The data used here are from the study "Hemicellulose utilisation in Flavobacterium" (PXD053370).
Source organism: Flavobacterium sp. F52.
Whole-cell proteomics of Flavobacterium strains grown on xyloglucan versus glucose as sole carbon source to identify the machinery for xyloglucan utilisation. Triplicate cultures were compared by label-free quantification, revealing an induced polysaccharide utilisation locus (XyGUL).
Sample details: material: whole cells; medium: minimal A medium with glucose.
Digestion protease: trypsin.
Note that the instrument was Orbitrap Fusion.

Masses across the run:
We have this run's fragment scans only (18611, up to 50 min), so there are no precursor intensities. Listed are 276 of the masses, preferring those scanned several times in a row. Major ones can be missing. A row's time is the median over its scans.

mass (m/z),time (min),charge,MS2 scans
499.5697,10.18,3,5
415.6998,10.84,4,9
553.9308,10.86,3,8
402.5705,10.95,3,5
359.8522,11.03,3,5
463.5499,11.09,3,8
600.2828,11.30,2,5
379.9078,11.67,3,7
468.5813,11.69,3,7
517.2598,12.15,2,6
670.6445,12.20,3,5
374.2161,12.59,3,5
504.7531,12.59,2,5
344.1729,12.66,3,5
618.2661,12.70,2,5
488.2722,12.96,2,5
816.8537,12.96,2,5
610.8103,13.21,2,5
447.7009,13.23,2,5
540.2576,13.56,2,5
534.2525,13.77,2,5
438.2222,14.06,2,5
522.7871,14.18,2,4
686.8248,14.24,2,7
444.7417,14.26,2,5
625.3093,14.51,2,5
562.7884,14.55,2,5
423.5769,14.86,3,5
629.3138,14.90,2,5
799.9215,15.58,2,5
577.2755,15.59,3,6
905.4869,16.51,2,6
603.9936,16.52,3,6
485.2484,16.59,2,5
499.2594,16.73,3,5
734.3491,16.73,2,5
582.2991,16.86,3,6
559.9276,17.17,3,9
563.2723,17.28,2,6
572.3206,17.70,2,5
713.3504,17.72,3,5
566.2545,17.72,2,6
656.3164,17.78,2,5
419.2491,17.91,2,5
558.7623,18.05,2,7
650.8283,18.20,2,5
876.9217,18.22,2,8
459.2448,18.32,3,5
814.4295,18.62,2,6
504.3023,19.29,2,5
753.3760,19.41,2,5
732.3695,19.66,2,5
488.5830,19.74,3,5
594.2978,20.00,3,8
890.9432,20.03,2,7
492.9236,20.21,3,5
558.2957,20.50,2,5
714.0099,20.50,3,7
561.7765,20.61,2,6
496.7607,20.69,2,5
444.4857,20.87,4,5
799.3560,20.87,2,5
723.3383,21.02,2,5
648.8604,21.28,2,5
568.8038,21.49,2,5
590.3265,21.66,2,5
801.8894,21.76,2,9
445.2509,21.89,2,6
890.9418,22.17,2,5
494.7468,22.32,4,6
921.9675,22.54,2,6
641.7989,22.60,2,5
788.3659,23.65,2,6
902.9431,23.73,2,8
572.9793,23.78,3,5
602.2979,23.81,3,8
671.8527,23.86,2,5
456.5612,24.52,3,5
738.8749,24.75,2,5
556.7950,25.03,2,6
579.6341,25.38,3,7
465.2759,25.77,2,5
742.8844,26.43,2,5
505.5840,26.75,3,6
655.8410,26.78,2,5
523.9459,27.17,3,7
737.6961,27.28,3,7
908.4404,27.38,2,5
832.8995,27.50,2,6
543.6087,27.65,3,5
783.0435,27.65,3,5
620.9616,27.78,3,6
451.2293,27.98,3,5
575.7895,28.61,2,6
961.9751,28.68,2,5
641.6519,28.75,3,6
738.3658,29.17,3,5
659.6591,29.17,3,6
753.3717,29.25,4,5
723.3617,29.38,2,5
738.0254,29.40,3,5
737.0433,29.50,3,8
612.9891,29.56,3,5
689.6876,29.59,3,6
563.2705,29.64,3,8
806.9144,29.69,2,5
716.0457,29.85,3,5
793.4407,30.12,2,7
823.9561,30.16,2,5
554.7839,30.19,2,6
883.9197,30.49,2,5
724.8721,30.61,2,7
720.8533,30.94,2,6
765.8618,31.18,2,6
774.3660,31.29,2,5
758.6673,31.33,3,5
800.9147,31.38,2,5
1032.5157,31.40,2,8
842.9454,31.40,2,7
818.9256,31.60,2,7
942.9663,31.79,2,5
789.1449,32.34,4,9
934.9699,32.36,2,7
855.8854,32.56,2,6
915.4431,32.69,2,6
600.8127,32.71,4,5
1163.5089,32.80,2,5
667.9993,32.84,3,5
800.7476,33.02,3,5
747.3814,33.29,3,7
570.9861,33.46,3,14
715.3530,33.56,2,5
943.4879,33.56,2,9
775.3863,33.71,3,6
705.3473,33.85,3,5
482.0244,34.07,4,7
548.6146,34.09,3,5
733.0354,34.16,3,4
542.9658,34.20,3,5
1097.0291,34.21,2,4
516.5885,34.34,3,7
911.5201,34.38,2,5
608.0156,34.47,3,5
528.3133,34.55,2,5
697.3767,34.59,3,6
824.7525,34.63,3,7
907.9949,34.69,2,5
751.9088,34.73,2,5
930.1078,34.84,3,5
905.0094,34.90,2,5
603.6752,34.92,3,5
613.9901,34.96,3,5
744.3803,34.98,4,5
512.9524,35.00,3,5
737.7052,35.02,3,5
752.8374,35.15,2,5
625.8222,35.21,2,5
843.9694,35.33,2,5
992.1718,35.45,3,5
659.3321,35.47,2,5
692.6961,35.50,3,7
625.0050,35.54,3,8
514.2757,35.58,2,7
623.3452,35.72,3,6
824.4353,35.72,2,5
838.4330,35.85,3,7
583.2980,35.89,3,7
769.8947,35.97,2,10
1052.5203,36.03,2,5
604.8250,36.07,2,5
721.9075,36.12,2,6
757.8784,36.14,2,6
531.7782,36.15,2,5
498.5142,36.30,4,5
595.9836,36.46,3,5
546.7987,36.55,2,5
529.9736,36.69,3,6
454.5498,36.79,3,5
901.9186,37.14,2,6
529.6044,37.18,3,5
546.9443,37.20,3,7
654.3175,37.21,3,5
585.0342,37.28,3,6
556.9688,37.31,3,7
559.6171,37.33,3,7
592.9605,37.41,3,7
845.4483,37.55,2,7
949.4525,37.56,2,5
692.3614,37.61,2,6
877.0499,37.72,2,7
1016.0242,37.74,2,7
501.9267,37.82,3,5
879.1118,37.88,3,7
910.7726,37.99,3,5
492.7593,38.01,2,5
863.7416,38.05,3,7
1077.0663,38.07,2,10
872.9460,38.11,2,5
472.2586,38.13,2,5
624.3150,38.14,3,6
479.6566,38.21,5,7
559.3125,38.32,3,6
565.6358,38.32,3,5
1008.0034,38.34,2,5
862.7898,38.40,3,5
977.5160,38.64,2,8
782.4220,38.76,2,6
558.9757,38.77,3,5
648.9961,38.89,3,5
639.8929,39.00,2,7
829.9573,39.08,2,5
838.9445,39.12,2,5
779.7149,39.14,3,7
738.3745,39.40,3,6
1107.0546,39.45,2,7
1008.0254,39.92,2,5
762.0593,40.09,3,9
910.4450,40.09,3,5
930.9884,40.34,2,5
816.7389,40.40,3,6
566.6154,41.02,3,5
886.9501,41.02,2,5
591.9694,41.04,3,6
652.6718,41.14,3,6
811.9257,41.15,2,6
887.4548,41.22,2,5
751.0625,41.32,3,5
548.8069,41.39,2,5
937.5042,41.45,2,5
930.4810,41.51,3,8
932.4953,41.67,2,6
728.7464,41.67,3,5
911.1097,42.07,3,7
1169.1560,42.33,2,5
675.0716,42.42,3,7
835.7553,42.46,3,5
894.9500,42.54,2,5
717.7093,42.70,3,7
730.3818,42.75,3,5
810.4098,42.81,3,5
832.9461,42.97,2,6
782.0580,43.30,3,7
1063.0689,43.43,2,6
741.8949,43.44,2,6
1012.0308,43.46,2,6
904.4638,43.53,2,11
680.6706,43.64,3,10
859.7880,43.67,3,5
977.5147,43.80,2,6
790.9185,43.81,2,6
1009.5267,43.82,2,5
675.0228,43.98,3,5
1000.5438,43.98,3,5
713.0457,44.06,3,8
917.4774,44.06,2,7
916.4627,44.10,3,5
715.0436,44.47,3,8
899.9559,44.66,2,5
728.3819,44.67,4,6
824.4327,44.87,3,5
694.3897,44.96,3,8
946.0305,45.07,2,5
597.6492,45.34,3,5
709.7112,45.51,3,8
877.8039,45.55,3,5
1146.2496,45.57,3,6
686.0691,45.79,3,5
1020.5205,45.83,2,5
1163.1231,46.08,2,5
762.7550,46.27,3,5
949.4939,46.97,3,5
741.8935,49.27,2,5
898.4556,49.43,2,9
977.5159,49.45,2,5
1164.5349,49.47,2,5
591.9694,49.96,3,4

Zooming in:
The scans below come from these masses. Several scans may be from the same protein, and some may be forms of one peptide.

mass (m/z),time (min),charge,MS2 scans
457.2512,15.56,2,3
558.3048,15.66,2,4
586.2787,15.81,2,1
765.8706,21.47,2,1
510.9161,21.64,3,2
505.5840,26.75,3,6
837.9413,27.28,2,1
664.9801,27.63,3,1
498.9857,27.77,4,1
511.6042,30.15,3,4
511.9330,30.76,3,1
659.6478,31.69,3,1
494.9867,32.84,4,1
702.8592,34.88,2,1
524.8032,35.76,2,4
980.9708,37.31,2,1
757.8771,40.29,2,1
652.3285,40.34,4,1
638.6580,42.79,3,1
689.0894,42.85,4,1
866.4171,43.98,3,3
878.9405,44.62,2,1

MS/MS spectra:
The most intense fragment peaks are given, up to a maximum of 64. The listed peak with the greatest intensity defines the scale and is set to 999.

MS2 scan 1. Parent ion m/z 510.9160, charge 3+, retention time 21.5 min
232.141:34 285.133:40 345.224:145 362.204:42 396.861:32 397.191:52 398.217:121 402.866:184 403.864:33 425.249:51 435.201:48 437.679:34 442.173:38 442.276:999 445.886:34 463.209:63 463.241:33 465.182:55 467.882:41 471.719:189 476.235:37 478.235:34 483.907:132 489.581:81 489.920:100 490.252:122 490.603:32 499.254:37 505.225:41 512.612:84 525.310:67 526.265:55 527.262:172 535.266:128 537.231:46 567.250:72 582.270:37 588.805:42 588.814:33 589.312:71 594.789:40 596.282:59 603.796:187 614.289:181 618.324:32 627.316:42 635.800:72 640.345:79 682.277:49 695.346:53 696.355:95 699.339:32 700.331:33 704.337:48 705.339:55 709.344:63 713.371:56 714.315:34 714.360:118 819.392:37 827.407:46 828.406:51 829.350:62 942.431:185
Identified fragments: 232.141 = y2; 345.224 = y3; 442.276 = y4; 589.312 = y5; 704.337 = y6; 635.800 = y11(2+); 709.344 = y12(2+); 398.217 = b3; 527.262 = b4; 614.289 = b5; 713.371 = b6; 827.407 = b7; 942.431 = b8; 471.719 = b8(2+); 425.249 = y4-NH3; 525.310 = y5-CH4SO; 640.345 = y6-CH4SO; 603.796 = y11-CH4SO(2+); 700.331 = y12-H2O(2+); 596.282 = b5-H2O; 695.346 = b6-H2O; 463.209 = b8-NH3(2+); 489.581 = precursor-CH4SO(3+); 285.133 = internal FH; 489.920 = precursor-CH4SO(3+) 13C; 490.252 = precursor-CH4SO(3+) 13C2
Peptide matches:
1. IFHESVNDM(ox)PLGR, probability 0.99

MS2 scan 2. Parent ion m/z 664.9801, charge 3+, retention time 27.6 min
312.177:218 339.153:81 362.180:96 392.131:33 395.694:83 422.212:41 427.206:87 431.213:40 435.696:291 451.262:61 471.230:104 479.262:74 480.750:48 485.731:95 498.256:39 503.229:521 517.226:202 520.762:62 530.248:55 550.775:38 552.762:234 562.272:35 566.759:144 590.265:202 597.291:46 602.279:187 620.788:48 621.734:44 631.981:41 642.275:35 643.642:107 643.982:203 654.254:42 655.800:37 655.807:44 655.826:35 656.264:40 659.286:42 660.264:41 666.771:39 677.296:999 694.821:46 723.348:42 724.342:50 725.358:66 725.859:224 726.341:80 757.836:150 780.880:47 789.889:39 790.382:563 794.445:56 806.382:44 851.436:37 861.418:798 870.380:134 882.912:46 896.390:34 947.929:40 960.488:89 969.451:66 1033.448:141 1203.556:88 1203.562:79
Identified fragments: 312.177 = y2; 427.206 = y3; 590.265 = y4; 677.296 = y5; 339.153 = y5(2+); 790.382 = y6; 395.694 = y6(2+); 861.418 = y7; 431.213 = y7(2+); 960.488 = y8; 480.750 = y8(2+); 562.272 = y9(2+); 757.836 = y12(2+); 882.912 = y14(2+); 479.262 = b4; 723.348 = b6; 362.180 = b6(2+); 870.380 = b7; 435.696 = b7(2+); 1033.448 = b8; 517.226 = b8(2+); 566.759 = b9(2+); 1203.556 = b10; 602.279 = b10(2+); 659.286 = y5-H2O; 660.264 = y5-NH3; 422.212 = y7-H2O(2+); 806.382 = b7-CH4SO; 969.451 = b8-CH4SO; 451.262 = a4; 392.131 = internal PM(ox)M(ox)
Peptide matches:
1. VEIHPM(ox)M(ox)YVALSYDHR, probability 0.99

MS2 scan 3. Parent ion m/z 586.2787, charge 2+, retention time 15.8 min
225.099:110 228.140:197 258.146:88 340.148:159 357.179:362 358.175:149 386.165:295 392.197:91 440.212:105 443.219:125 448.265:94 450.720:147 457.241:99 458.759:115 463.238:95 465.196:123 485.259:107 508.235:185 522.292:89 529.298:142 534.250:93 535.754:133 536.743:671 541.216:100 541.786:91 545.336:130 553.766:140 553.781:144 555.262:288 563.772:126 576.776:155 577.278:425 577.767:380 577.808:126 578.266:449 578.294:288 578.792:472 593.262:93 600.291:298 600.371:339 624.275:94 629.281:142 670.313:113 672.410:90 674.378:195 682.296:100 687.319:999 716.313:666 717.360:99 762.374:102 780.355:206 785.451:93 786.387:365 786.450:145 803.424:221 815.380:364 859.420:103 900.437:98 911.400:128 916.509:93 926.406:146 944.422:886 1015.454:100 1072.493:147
Identified fragments: 443.219 = y3; 629.281 = y5; 716.313 = y6; 815.380 = y7; 944.422 = y8; 357.179 = b3; 926.406 = y8-H2O; 340.148 = b3-NH3; 577.278 = precursor-H2O(2+); 577.767 = precursor-NH3(2+); 578.266 = precursor-NH3(2+) 13C
Peptide matches:
1. NIEVSGEMHR, probability 0.99

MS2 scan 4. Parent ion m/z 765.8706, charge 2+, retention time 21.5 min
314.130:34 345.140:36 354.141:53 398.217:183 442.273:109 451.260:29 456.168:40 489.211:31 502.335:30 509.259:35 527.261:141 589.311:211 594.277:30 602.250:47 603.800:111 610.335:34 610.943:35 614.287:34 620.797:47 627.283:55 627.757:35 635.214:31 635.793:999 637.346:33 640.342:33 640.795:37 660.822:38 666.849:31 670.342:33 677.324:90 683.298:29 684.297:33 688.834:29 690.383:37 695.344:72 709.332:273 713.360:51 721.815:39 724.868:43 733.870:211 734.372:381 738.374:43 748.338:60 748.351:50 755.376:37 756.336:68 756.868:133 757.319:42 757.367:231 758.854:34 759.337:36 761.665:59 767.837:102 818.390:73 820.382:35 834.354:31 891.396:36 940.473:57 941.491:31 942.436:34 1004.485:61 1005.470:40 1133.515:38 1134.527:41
Same neutral mass as scan 1, at another charge and at about the same time. Shared peaks include scan 1's b4, b5, b6, b8, y4, y5, y11(2+) and y12(2+).
Identified fragments: 442.273 = y4; 589.311 = y5; 818.390 = y7; 1004.485 = y9; 1133.515 = y10; 635.793 = y11(2+); 709.332 = y12(2+); 398.217 = b3; 527.261 = b4; 614.287 = b5; 713.360 = b6; 942.436 = b8; 640.342 = y6-CH4SO; 627.283 = y11-NH3(2+); 677.324 = y12-CH4SO(2+); 509.259 = b4-H2O; 695.344 = b6-H2O; 733.870 = precursor-CH4SO(2+); 756.868 = precursor-H2O(2+); 757.367 = precursor-NH3(2+); 354.141 = internal HES; 1134.527 = y10 13C
Peptide matches:
1. IFHESVNDM(ox)PLGR, probability 0.99

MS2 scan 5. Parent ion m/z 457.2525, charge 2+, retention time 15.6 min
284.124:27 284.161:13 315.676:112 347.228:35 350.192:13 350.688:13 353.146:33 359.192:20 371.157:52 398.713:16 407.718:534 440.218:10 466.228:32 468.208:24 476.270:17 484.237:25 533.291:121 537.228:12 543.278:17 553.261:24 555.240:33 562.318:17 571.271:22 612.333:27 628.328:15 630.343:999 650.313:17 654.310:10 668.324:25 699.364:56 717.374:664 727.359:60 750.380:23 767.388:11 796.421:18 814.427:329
Identified fragments: 347.228 = y3; 476.270 = y4; 533.291 = y5; 630.343 = y6; 315.676 = y6(2+); 717.374 = y7; 359.192 = y7(2+); 814.427 = y8; 407.718 = y8(2+); 284.161 = b3; 654.310 = b7; 767.388 = b8; 612.333 = y6-H2O; 699.364 = y7-H2O; 796.421 = y8-H2O; 398.713 = y8-H2O(2+); 284.124 = internal PGE; 371.157 = internal SPGE; 468.208 = internal PSPGE; 484.237 = internal PGESI; 555.240 = internal PSPGES
Peptide matches:
1. VPSPGESIK, probability 0.99

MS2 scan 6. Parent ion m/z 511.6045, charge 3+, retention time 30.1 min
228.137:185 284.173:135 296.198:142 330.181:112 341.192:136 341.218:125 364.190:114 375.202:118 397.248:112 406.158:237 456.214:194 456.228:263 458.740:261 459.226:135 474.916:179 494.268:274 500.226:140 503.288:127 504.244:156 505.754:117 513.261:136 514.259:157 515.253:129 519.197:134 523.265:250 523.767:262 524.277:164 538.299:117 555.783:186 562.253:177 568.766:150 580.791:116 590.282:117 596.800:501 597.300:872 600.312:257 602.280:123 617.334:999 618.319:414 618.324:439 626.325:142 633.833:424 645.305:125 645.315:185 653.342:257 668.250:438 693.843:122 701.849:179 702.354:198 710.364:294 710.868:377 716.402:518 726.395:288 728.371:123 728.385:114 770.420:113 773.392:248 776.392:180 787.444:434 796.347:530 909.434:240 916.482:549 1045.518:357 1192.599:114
Identified fragments: 503.288 = y4; 716.402 = y6; 787.444 = y7; 458.740 = y8(2+); 1045.518 = y9; 523.265 = y9(2+); 1192.599 = y10; 596.800 = y10(2+); 653.342 = y11(2+); 710.364 = y12(2+); 228.137 = b2; 341.218 = b3; 617.334 = b5; 916.482 = b8; 693.843 = b12(2+); 770.420 = y7-NH3; 514.259 = y9-H2O(2+); 701.849 = y12-NH3(2+); 600.312 = b5-NH3; 728.371 = b6-H2O; 375.202 = internal NIF; 406.158 = internal FEE; 504.244 = internal NIFE; 523.767 = y9(2+) 13C; 702.354 = y12-NH3(2+) 13C; 710.868 = y12(2+) 13C
Peptide matches:
1. INIFEEAVNNNKK, probability 0.99

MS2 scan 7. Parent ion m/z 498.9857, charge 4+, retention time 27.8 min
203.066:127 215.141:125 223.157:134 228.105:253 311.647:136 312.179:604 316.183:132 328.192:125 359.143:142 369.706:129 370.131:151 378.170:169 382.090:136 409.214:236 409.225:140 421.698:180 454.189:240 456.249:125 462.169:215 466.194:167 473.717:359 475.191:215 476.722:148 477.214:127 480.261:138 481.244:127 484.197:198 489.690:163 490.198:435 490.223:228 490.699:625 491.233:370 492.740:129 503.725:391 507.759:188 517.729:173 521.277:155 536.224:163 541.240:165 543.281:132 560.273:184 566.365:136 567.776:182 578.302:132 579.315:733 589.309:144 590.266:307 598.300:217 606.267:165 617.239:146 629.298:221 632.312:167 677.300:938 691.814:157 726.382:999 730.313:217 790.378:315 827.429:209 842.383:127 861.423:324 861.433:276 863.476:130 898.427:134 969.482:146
The same neutral mass as scan 2, at another charge and at about the same time. Recurring here: scan 2's y2, y4, y5, y6 and y7.
Identified fragments: 312.179 = y2; 590.266 = y4; 677.300 = y5; 790.378 = y6; 861.423 = y7
Peptide matches:
1. VEIHPM(ox)M(ox)YVALSYDHR, probability 0.90

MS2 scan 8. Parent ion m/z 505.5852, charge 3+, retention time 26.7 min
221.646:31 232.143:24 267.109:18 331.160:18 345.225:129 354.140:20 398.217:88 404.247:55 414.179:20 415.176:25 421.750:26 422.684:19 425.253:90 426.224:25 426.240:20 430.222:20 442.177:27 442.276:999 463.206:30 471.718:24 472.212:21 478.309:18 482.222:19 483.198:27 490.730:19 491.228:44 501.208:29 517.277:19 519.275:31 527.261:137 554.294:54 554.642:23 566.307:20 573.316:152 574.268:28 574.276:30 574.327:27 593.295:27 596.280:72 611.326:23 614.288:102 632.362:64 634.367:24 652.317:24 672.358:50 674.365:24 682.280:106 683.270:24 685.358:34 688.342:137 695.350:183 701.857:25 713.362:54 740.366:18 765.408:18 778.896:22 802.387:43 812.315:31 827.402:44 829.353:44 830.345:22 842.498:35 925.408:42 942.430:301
Compared with scan 1, this peptide measures about 15.99 Da lighter. Shared peaks include scan 1's b5, b6, b7, b8, b8(2+), y2, y3 and y4. Moved by the same mass: scan 1's y5 to 573.316, y6 to 688.342.
Identified fragments: 232.143 = y2; 345.225 = y3; 442.276 = y4; 221.646 = y4(2+); 573.316 = y5; 688.342 = y6; 802.387 = y7; 398.217 = b3; 527.261 = b4; 614.288 = b5; 713.362 = b6; 827.402 = b7; 942.430 = b8; 471.718 = b8(2+); 425.253 = y4-NH3; 596.280 = b5-H2O; 695.350 = b6-H2O; 925.408 = b8-NH3; 463.206 = b8-NH3(2+); 267.109 = internal HE; 354.140 = internal HES; 414.179 = internal FHE; 501.208 = internal FHES
Peptide matches:
1. IFHESVNDMPLGR, probability 0.99

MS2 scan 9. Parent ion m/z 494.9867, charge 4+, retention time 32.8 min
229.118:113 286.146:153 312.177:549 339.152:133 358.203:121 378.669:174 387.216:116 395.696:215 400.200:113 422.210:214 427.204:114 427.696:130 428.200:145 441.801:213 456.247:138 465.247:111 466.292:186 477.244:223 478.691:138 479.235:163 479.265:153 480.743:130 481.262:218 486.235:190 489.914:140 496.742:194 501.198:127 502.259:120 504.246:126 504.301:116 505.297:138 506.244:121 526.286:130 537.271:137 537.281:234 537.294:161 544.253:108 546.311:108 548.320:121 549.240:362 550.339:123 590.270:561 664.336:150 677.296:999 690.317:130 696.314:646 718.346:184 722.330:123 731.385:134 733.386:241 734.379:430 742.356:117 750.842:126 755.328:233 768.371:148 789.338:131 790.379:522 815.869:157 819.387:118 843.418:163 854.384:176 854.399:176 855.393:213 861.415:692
Compared with scan 7, the neutral mass is about 16.00 Da lighter. Shared peaks include that scan's y2, y4, y5, y6 and y7.
Identified fragments: 312.177 = y2; 427.204 = y3; 590.270 = y4; 677.296 = y5; 339.152 = y5(2+); 790.379 = y6; 395.696 = y6(2+); 861.415 = y7; 480.743 = y8(2+); 229.118 = b2; 479.265 = b4; 854.384 = b7; 427.696 = b7(2+); 843.418 = y7-H2O; 422.210 = y7-H2O(2+); 477.244 = internal EIHP
Peptide matches:
1. VEIHPMM(ox)YVALSYDHR, probability 0.60
2. VEIHPM(ox)MYVALSYDHR, probability 0.35
Positional isomers that this scan does not fully resolve.

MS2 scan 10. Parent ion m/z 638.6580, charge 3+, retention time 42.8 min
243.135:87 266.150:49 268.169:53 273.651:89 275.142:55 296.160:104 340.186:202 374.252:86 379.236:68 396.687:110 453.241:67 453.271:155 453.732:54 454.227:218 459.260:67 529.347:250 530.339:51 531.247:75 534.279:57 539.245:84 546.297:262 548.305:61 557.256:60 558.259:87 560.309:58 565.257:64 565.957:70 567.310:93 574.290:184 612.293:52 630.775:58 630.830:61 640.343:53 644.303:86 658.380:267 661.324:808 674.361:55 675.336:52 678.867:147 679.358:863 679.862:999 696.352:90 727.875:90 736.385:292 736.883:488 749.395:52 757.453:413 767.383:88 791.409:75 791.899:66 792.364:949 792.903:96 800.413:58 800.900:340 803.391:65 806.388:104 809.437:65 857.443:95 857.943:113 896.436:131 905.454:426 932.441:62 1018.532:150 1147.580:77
Identified fragments: 374.252 = y3; 546.297 = y5; 273.651 = y5(2+); 661.324 = y6; 792.364 = y7; 396.687 = y7(2+); 905.454 = y8; 1018.532 = y9; 1147.580 = y10; 574.290 = y10(2+); 630.830 = y11(2+); 679.358 = y12(2+); 736.385 = y13(2+); 800.900 = y14(2+); 857.443 = y15(2+); 557.256 = b5; 767.383 = b7; 896.436 = b8; 644.303 = y6-NH3; 727.875 = y13-NH3(2+); 791.899 = y14-H2O(2+); 296.160 = b3-H2O; 539.245 = b5-H2O; 749.395 = b7-H2O; 243.135 = internal LE; 340.186 = internal PLE; 453.271 = internal PLEL; 454.227 = internal LENP; 679.862 = y12(2+) 13C; 736.883 = y13(2+) 13C; 857.943 = y15(2+) 13C
Peptide matches:
1. EALENPLELLMN(deam)GDAKR, probability 0.99

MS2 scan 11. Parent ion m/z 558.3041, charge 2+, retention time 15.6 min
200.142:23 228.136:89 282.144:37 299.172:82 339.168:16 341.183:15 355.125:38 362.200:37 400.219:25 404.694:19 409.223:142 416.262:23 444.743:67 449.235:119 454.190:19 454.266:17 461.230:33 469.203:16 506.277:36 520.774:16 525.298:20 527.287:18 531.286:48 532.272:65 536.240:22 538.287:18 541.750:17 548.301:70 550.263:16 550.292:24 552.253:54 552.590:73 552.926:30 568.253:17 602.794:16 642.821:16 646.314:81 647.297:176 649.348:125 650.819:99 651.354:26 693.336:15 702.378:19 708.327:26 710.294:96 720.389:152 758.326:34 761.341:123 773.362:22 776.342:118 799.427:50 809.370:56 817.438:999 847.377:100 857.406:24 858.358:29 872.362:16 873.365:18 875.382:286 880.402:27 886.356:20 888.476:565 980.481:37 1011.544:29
Identified fragments: 362.200 = y4; 649.348 = y7; 720.389 = y8; 817.438 = y9; 409.223 = y9(2+); 888.476 = y10; 444.743 = y10(2+); 228.136 = b2; 299.172 = b3; 702.378 = y8-H2O; 799.427 = y9-H2O; 400.219 = y9-H2O(2+); 282.144 = b3-NH3; 200.142 = a2
Peptide matches:
1. NIAPASVTGTGK, probability 0.90
Looks chimeric with: EINDDDLQR (2+, m/z 559.26): 416.262 = y3; 531.286 = y4; 646.314 = y5; 761.341 = y6; 875.382 = y7

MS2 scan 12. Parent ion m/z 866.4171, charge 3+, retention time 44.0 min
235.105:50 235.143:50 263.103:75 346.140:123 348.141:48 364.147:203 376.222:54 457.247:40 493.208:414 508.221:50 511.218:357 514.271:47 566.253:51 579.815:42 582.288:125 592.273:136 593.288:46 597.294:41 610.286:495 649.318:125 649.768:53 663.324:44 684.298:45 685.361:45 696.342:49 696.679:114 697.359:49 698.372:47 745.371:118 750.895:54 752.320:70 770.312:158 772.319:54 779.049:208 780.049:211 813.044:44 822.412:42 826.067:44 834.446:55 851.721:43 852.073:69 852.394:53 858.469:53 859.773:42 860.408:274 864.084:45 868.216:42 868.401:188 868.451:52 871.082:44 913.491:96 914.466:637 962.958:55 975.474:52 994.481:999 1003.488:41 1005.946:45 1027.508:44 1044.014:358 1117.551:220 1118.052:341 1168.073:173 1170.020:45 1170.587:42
Identified fragments: 649.318 = y5; 750.895 = y13(2+); 914.466 = y16(2+); 994.481 = y17(2+); 1044.014 = y18(2+); 1117.551 = y19(2+); 1168.073 = y20(2+); 779.049 = y20(3+); 263.103 = b2; 364.147 = b3; 511.218 = b4; 610.286 = b5; 770.312 = b6; 745.371 = y6-NH3; 346.140 = b3-H2O; 493.208 = b4-H2O; 592.273 = b5-H2O; 235.105 = a2; 582.288 = a5; 860.408 = precursor-H2O(3+); 508.221 = internal TFVC(cam); 1118.052 = y19(2+) 13C
Peptide matches:
1. DFTFVC(cam)PTELHAFQAALPEFEK, probability 0.90

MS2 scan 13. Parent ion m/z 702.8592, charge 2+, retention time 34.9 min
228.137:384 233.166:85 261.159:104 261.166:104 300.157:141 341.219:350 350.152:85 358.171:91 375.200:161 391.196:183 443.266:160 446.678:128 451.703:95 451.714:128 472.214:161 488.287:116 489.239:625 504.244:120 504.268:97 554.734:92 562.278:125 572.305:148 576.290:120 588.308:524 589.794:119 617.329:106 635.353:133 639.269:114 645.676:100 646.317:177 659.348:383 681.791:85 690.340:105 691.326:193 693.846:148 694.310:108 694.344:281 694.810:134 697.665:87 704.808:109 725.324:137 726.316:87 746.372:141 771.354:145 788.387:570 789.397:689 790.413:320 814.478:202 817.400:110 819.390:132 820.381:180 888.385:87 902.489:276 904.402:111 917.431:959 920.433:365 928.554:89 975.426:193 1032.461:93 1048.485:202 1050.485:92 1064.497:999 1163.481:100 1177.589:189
Against scan 6, this peptide measures about 128.09 Da lighter. The peaks in common include that scan's b2, b3 and b5. Shifted by that mass: scan 6's y4 to 375.200 (y3 here), y6 to 588.308 (y5 here), y7 to 659.348 (y6 here), y9 to 917.431 (y8 here), y10 to 1064.497 (y9 here).
Identified fragments: 261.159 = y2; 375.200 = y3; 489.239 = y4; 588.308 = y5; 659.348 = y6; 788.387 = y7; 917.431 = y8; 1064.497 = y9; 1177.589 = y10; 646.317 = y11(2+); 228.137 = b2; 341.219 = b3; 488.287 = b4; 617.329 = b5; 746.372 = b6; 817.400 = b7; 358.171 = y3-NH3; 472.214 = y4-NH3; 771.354 = y7-NH3; 693.846 = precursor-H2O(2+); 694.344 = precursor-NH3(2+); 300.157 = internal EAV; 504.244 = internal NIFE
Peptide matches:
1. INIFEEAVNNNK, probability 0.99

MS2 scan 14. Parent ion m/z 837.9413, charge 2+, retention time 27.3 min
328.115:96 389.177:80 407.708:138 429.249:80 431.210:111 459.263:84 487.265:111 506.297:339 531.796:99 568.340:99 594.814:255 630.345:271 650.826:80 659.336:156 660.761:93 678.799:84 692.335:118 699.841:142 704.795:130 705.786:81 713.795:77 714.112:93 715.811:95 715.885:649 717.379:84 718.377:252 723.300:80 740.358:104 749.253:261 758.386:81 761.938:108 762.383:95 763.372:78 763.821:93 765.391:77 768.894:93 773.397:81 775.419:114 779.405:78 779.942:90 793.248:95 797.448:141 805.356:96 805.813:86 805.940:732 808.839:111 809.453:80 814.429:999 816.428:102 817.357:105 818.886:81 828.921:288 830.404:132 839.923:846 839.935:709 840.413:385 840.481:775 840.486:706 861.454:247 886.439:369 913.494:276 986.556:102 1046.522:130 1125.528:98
Compared with scan 5, this peptide measures about 761.38 Da heavier. Recurring here: that scan's y6, y7 and y8.
Identified fragments: 630.345 = y6; 717.379 = y7; 814.429 = y8; 913.494 = y9; 594.814 = y11(2+); 659.336 = y12(2+); 715.885 = y13(2+); 487.265 = b4; 762.383 = b6; 861.454 = b7; 650.826 = y12-NH3(2+); 699.841 = b13-NH3(2+); 459.263 = a4; 805.940 = precursor-CH4SO(2+)
Peptide matches:
1. MILEM(ox)KVPSPGESIK, probability 0.99

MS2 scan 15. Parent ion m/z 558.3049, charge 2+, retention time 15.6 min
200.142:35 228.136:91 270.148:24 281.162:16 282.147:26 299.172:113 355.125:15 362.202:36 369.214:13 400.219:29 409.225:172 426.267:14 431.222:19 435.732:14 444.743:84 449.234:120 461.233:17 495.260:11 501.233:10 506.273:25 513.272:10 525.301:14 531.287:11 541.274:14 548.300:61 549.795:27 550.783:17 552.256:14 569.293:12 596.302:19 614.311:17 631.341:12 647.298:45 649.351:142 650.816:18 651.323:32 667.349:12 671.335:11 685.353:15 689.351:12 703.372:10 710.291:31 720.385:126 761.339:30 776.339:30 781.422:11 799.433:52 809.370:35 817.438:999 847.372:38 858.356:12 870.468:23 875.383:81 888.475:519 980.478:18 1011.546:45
The same precursor as scan 11 and at about the same time. Recurring here: that scan's b3, y4, y7, y8, y9, y9(2+), y10 and y10(2+).
Identified fragments: 362.202 = y4; 649.351 = y7; 720.385 = y8; 817.438 = y9; 409.225 = y9(2+); 888.475 = y10; 444.743 = y10(2+); 228.136 = b2; 299.172 = b3; 631.341 = y7-H2O; 703.372 = y8-NH3; 799.433 = y9-H2O; 400.219 = y9-H2O(2+); 870.468 = y10-H2O; 435.732 = y10-H2O(2+); 281.162 = b3-H2O; 282.147 = b3-NH3; 200.142 = a2; 549.795 = precursor-NH3(2+)
Peptide matches:
1. NIAPASVTGTGK, probability 0.90

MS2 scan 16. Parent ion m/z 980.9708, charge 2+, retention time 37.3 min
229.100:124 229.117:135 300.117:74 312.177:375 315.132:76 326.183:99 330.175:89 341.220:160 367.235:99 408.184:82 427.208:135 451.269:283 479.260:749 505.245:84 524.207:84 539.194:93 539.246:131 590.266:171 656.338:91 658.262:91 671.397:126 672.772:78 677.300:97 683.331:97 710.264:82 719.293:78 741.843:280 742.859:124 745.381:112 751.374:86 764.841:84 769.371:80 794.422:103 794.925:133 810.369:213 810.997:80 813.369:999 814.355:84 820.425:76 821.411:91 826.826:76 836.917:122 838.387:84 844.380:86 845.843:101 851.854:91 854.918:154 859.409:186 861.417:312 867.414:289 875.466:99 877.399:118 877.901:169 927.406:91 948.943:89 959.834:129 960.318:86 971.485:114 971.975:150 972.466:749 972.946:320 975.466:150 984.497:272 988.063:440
Compared with scan 7, this peptide measures about 31.99 Da lighter. Shared peaks include that scan's y2, y4, y5 and y7.
Identified fragments: 312.177 = y2; 427.208 = y3; 590.266 = y4; 677.300 = y5; 861.417 = y7; 741.843 = y12(2+); 810.369 = y13(2+); 229.117 = b2; 479.260 = b4; 838.387 = b7; 972.466 = precursor-NH3(2+)
Peptide matches:
1. VEIHPMMYVALSYDHR, probability 0.99

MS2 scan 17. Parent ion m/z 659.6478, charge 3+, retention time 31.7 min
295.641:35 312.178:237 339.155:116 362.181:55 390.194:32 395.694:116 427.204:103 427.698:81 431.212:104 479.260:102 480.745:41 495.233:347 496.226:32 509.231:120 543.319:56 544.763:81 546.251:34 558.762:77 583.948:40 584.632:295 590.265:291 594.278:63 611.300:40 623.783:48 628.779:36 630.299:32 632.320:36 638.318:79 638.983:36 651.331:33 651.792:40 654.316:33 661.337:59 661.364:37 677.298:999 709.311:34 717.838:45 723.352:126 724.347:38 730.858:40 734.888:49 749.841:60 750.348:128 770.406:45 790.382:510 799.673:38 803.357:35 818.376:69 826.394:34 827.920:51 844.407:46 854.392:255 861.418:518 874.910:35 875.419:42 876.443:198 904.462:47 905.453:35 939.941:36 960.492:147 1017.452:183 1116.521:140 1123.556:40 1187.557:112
Relative to scan 7, this peptide measures about 15.99 Da lighter. The peaks in common include that scan's y2, y4, y5, y6 and y7.
Identified fragments: 312.178 = y2; 427.204 = y3; 590.265 = y4; 295.641 = y4(2+); 677.298 = y5; 339.155 = y5(2+); 790.382 = y6; 395.694 = y6(2+); 861.418 = y7; 431.212 = y7(2+); 960.492 = y8; 480.745 = y8(2+); 1123.556 = y9; 749.841 = y12(2+); 818.376 = y13(2+); 874.910 = y14(2+); 479.260 = b4; 723.352 = b6; 362.181 = b6(2+); 854.392 = b7; 427.698 = b7(2+); 1017.452 = b8; 509.231 = b8(2+); 1116.521 = b9; 558.762 = b9(2+); 1187.557 = b10; 594.278 = b10(2+); 844.407 = y7-NH3; 826.394 = a7; 638.318 = precursor-CH4SO(3+); 875.419 = y14(2+) 13C
Peptide matches:
1. VEIHPM(ox)MYVALSYDHR, probability 0.95

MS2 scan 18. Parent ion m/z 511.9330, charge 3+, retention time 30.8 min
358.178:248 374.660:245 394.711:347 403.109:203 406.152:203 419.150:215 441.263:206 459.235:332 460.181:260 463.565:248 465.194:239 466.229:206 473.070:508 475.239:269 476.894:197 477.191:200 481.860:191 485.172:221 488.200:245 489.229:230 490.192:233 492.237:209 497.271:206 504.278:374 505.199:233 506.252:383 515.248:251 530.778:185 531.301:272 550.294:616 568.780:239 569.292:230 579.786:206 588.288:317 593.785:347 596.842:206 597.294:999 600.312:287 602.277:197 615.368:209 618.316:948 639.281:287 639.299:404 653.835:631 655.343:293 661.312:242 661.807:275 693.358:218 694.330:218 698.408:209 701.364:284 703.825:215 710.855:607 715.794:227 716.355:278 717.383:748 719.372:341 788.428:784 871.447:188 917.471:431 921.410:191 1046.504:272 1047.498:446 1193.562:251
Identified fragments: 504.278 = y4; 618.316 = y5; 717.383 = y6; 788.428 = y7; 394.711 = y7(2+); 917.471 = y8; 459.235 = y8(2+); 1046.504 = y9; 1193.562 = y10; 597.294 = y10(2+); 653.835 = y11(2+); 710.855 = y12(2+); 515.248 = y9-NH3(2+); 588.288 = y10-H2O(2+); 600.312 = b5-NH3; 506.252 = precursor-NH3(3+)
Peptide matches:
1. INIFEEAVNN(deam)NKK, probability 0.50
2. INIFEEAVNNN(deam)KK, probability 0.45
Positional isomers that this scan does not fully resolve.

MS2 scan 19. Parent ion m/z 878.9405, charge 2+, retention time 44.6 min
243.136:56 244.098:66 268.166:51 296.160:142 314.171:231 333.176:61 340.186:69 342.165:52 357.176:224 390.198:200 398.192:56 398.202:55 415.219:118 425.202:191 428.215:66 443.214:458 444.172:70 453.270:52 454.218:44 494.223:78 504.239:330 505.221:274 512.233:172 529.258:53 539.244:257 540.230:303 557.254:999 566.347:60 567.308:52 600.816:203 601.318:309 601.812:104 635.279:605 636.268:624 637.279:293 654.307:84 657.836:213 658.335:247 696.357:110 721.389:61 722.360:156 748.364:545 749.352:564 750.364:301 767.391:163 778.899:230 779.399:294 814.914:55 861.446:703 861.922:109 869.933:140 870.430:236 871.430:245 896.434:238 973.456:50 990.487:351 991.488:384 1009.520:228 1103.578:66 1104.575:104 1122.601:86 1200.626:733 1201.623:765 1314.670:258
Relative to scan 10, the neutral mass is about 157.09 Da lighter. Shared peaks include scan 10's b5, b7 and b8. Shifted by that mass: that scan's y6 to 504.239 (y5 here), y7 to 635.279 (y6 here), y8 to 748.364 (y7 here), y9 to 861.446 (y8 here), y10 to 990.487 (y9 here).
Identified fragments: 333.176 = y3; 390.198 = y4; 504.239 = y5; 635.279 = y6; 748.364 = y7; 861.446 = y8; 990.487 = y9; 1103.578 = y10; 1200.626 = y11; 600.816 = y11(2+); 1314.670 = y12; 657.836 = y12(2+); 722.360 = y13(2+); 778.899 = y14(2+); 314.171 = b3; 443.214 = b4; 557.254 = b5; 654.307 = b6; 767.391 = b7; 896.434 = b8; 1009.520 = b9; 1122.601 = b10; 973.456 = y9-NH3; 296.160 = b3-H2O; 425.202 = b4-H2O; 539.244 = b5-H2O; 540.230 = b5-NH3; 637.279 = b6-NH3; 750.364 = b7-NH3; 415.219 = a4; 529.258 = a5; 869.933 = precursor-H2O(2+); 870.430 = precursor-NH3(2+); 340.186 = internal PLE; 357.176 = internal LEN; 428.215 = internal ALEN; 453.270 = internal PLEL; 658.335 = y12(2+) 13C; 779.399 = y14(2+) 13C; 991.488 = y9 13C; 1201.623 = y11 13C
Peptide matches:
1. EALENPLELLMNGDAK, probability 0.99

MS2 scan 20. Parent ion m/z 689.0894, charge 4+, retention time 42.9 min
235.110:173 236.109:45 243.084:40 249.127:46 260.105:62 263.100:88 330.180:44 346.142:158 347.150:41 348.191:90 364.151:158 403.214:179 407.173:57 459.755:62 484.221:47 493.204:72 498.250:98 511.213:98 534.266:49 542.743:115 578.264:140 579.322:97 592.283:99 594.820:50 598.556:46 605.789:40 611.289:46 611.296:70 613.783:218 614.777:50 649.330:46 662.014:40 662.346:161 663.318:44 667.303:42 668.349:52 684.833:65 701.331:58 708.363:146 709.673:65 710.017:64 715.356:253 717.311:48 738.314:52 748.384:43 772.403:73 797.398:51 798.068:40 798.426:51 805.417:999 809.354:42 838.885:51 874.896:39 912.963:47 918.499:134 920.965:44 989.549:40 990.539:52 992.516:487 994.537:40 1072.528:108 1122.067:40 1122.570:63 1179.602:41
Compared with scan 12, this peptide measures about 156.10 Da heavier. The peaks in common include that scan's b2, b3 and b4. Moved by the same mass, divided by the ion's charge: scan 12's y5 to 805.417 (y6 here), y16(2+) to 992.516 (y17(2+) here), y17(2+) to 1072.528 (y18(2+) here), y18(2+) to 1122.067 (y19(2+) here).
Identified fragments: 579.322 = y4; 708.363 = y5; 805.417 = y6; 403.214 = y6(2+); 918.499 = y7; 459.755 = y7(2+); 989.549 = y8; 594.820 = y10(2+); 668.349 = y11(2+); 772.403 = y13(2+); 992.516 = y17(2+); 662.014 = y17(3+); 1072.528 = y18(2+); 715.356 = y18(3+); 1122.067 = y19(2+); 748.384 = y19(3+); 797.398 = y20(3+); 263.100 = b2; 364.151 = b3; 511.213 = b4; 346.142 = b3-H2O; 493.204 = b4-H2O; 592.283 = b5-H2O; 838.885 = b14-NH3(2+); 235.110 = a2; 684.833 = precursor-NH3(4+); 260.105 = internal VC(cam); 330.180 = internal TFV-H2O; 348.191 = internal TFV; 407.173 = internal FVC(cam); 649.330 = internal PTELHA; 1122.570 = y19(2+) 13C
Peptide matches:
1. DFTFVC(cam)PTELHAFQAALPEFEKR, probability 0.99

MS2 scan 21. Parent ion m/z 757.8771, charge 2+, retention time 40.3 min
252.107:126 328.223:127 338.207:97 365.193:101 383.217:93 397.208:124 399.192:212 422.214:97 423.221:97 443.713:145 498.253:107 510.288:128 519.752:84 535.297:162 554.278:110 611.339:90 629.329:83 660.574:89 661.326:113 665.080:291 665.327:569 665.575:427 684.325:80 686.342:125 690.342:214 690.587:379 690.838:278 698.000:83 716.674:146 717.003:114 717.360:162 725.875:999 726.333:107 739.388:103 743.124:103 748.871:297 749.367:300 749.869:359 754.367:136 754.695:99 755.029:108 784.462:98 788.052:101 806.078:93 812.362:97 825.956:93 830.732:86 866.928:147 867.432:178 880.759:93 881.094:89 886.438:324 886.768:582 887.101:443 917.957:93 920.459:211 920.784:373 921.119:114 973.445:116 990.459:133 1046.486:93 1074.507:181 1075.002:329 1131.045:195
Identified fragments: 629.329 = y5; 252.107 = b3; 365.193 = b4; 422.214 = b5; 535.297 = b6; 739.388 = b8; 443.713 = b9(2+); 973.445 = b10; 725.875 = precursor-CH4SO(2+); 748.871 = precursor-H2O(2+); 749.367 = precursor-NH3(2+); 749.869 = precursor-NH3(2+) 13C
Peptide matches:
1. HGGLGLGFM(ox)SFFTK, probability 0.99

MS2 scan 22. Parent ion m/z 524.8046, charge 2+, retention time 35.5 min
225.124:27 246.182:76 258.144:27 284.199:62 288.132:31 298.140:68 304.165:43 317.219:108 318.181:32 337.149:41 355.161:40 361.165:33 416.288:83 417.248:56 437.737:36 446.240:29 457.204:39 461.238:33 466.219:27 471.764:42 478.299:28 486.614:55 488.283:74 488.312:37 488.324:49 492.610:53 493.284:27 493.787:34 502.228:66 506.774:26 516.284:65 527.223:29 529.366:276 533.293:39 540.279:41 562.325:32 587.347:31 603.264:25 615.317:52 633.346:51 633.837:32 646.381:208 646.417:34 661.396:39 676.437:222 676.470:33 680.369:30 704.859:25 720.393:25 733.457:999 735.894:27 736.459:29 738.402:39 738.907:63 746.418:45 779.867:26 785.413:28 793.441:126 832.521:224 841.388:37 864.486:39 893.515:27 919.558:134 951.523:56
Identified fragments: 246.182 = y2; 317.219 = y3; 416.288 = y4; 529.366 = y5; 676.437 = y6; 733.457 = y7; 832.521 = y8; 919.558 = y9; 298.140 = b3-H2O; 355.161 = b4-H2O; 502.228 = b5-H2O; 615.317 = b6-H2O; 785.413 = b8-H2O; 516.284 = precursor-NH3(2+); 304.165 = internal VGF; 318.181 = internal GFL; 417.248 = internal VGFL
Peptide matches:
1. ESVGFLVAVK, probability 0.99

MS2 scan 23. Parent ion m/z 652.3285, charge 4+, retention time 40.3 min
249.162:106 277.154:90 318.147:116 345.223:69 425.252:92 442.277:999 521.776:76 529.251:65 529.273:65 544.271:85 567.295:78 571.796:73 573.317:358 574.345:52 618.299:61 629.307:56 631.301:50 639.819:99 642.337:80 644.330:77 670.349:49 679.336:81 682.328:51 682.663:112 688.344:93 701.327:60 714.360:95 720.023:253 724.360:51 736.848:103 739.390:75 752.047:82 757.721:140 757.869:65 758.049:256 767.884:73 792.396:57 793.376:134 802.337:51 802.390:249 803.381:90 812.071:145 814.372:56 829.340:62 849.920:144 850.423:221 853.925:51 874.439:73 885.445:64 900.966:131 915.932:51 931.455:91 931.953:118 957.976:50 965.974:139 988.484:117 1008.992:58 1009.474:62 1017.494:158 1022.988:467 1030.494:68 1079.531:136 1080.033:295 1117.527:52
Relative to scan 8, this peptide measures about 1091.55 Da heavier. Shared peaks include scan 8's y3, y4, y5, y6 and y7. Shifted by that mass, divided by the ion's charge: scan 8's b8(2+) to 1017.494 (b18(2+) here).
Identified fragments: 345.223 = y3; 442.277 = y4; 573.317 = y5; 688.344 = y6; 802.390 = y7; 988.484 = y9; 1117.527 = y10; 701.327 = y12(2+); 757.869 = y13(2+); 850.423 = y15(2+); 567.295 = y15(3+); 1022.988 = y18(2+); 682.328 = y18(3+); 1079.531 = y19(2+); 720.023 = y19(3+); 757.721 = y20(3+); 812.071 = y21(3+); 1017.494 = b18(2+); 792.396 = b21(3+); 425.252 = y4-NH3; 318.147 = b3-H2O; 277.154 = internal YL; 682.663 = y18(3+) 13C; 758.049 = y20(3+) 13C; 1080.033 = y19(2+) 13C
Peptide matches:
1. ATYLIDETGKIFHESVNDMPLGR, probability 0.99

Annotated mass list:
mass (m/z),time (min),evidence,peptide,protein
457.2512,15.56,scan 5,VPSPGESIK,sucB
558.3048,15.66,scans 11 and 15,NIAPASVTGTGK,sucB
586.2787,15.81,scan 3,NIEVSGEMHR,arnC
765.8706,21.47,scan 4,IFHESVNDM(ox)PLGR,Thioredoxin peroxidase (A0A444VSZ9)
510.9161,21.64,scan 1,IFHESVNDM(ox)PLGR,Thioredoxin peroxidase (A0A444VSZ9)
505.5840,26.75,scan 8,IFHESVNDMPLGR,Thioredoxin peroxidase (A0A444VSZ9)
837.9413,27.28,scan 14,MILEM(ox)KVPSPGESIK,sucB
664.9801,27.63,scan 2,VEIHPM(ox)M(ox)YVALSYDHR,sucB
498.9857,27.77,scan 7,VEIHPM(ox)M(ox)YVALSYDHR,sucB
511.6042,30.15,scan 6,INIFEEAVNNNKK,Thioredoxin peroxidase (A0A444VSZ9)
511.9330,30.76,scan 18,INIFEEAVNN(deam)NKK (site uncertain),Thioredoxin peroxidase (A0A444VSZ9)
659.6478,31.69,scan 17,VEIHPM(ox)MYVALSYDHR,sucB
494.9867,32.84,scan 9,VEIHPMM(ox)YVALSYDHR (site uncertain),sucB
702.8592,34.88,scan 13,INIFEEAVNNNK,Thioredoxin peroxidase (A0A444VSZ9)
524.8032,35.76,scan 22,ESVGFLVAVK,sucB
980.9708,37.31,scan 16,VEIHPMMYVALSYDHR,sucB
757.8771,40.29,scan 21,HGGLGLGFM(ox)SFFTK,sucB
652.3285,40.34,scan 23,ATYLIDETGKIFHESVNDMPLGR,Thioredoxin peroxidase (A0A444VSZ9)
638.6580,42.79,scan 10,EALENPLELLMN(deam)GDAKR,sucB
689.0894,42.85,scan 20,DFTFVC(cam)PTELHAFQAALPEFEKR,Thioredoxin peroxidase (A0A444VSZ9)
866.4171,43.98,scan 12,DFTFVC(cam)PTELHAFQAALPEFEK,Thioredoxin peroxidase (A0A444VSZ9)
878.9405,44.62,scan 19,EALENPLELLMNGDAK,sucB

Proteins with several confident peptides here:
- Scans 1, 4, 6, 8, 12, 13, 18, 20 and 23: 6 peptides of Thioredoxin peroxidase (NU08_4168, A0A444VSZ9, Flavobacterium anhuiense). These scans cover residues 25-37, 46-68 and 143-165 of its 212 residues.
- Scans 2, 5, 7, 9, 10, 11, 14, 15, 16, 17, 19, 21 and 22: 8 peptides of Dihydrolipoyllysine-residue succinyltransferase component of 2-oxoglutarate dehydrogenase complex (sucB, A0AAC9CZ59, Flavobacterium anhuiense). These scans cover residues 14-28, 152-163, 243-256, 378-393 and 399-425 of its 429 residues.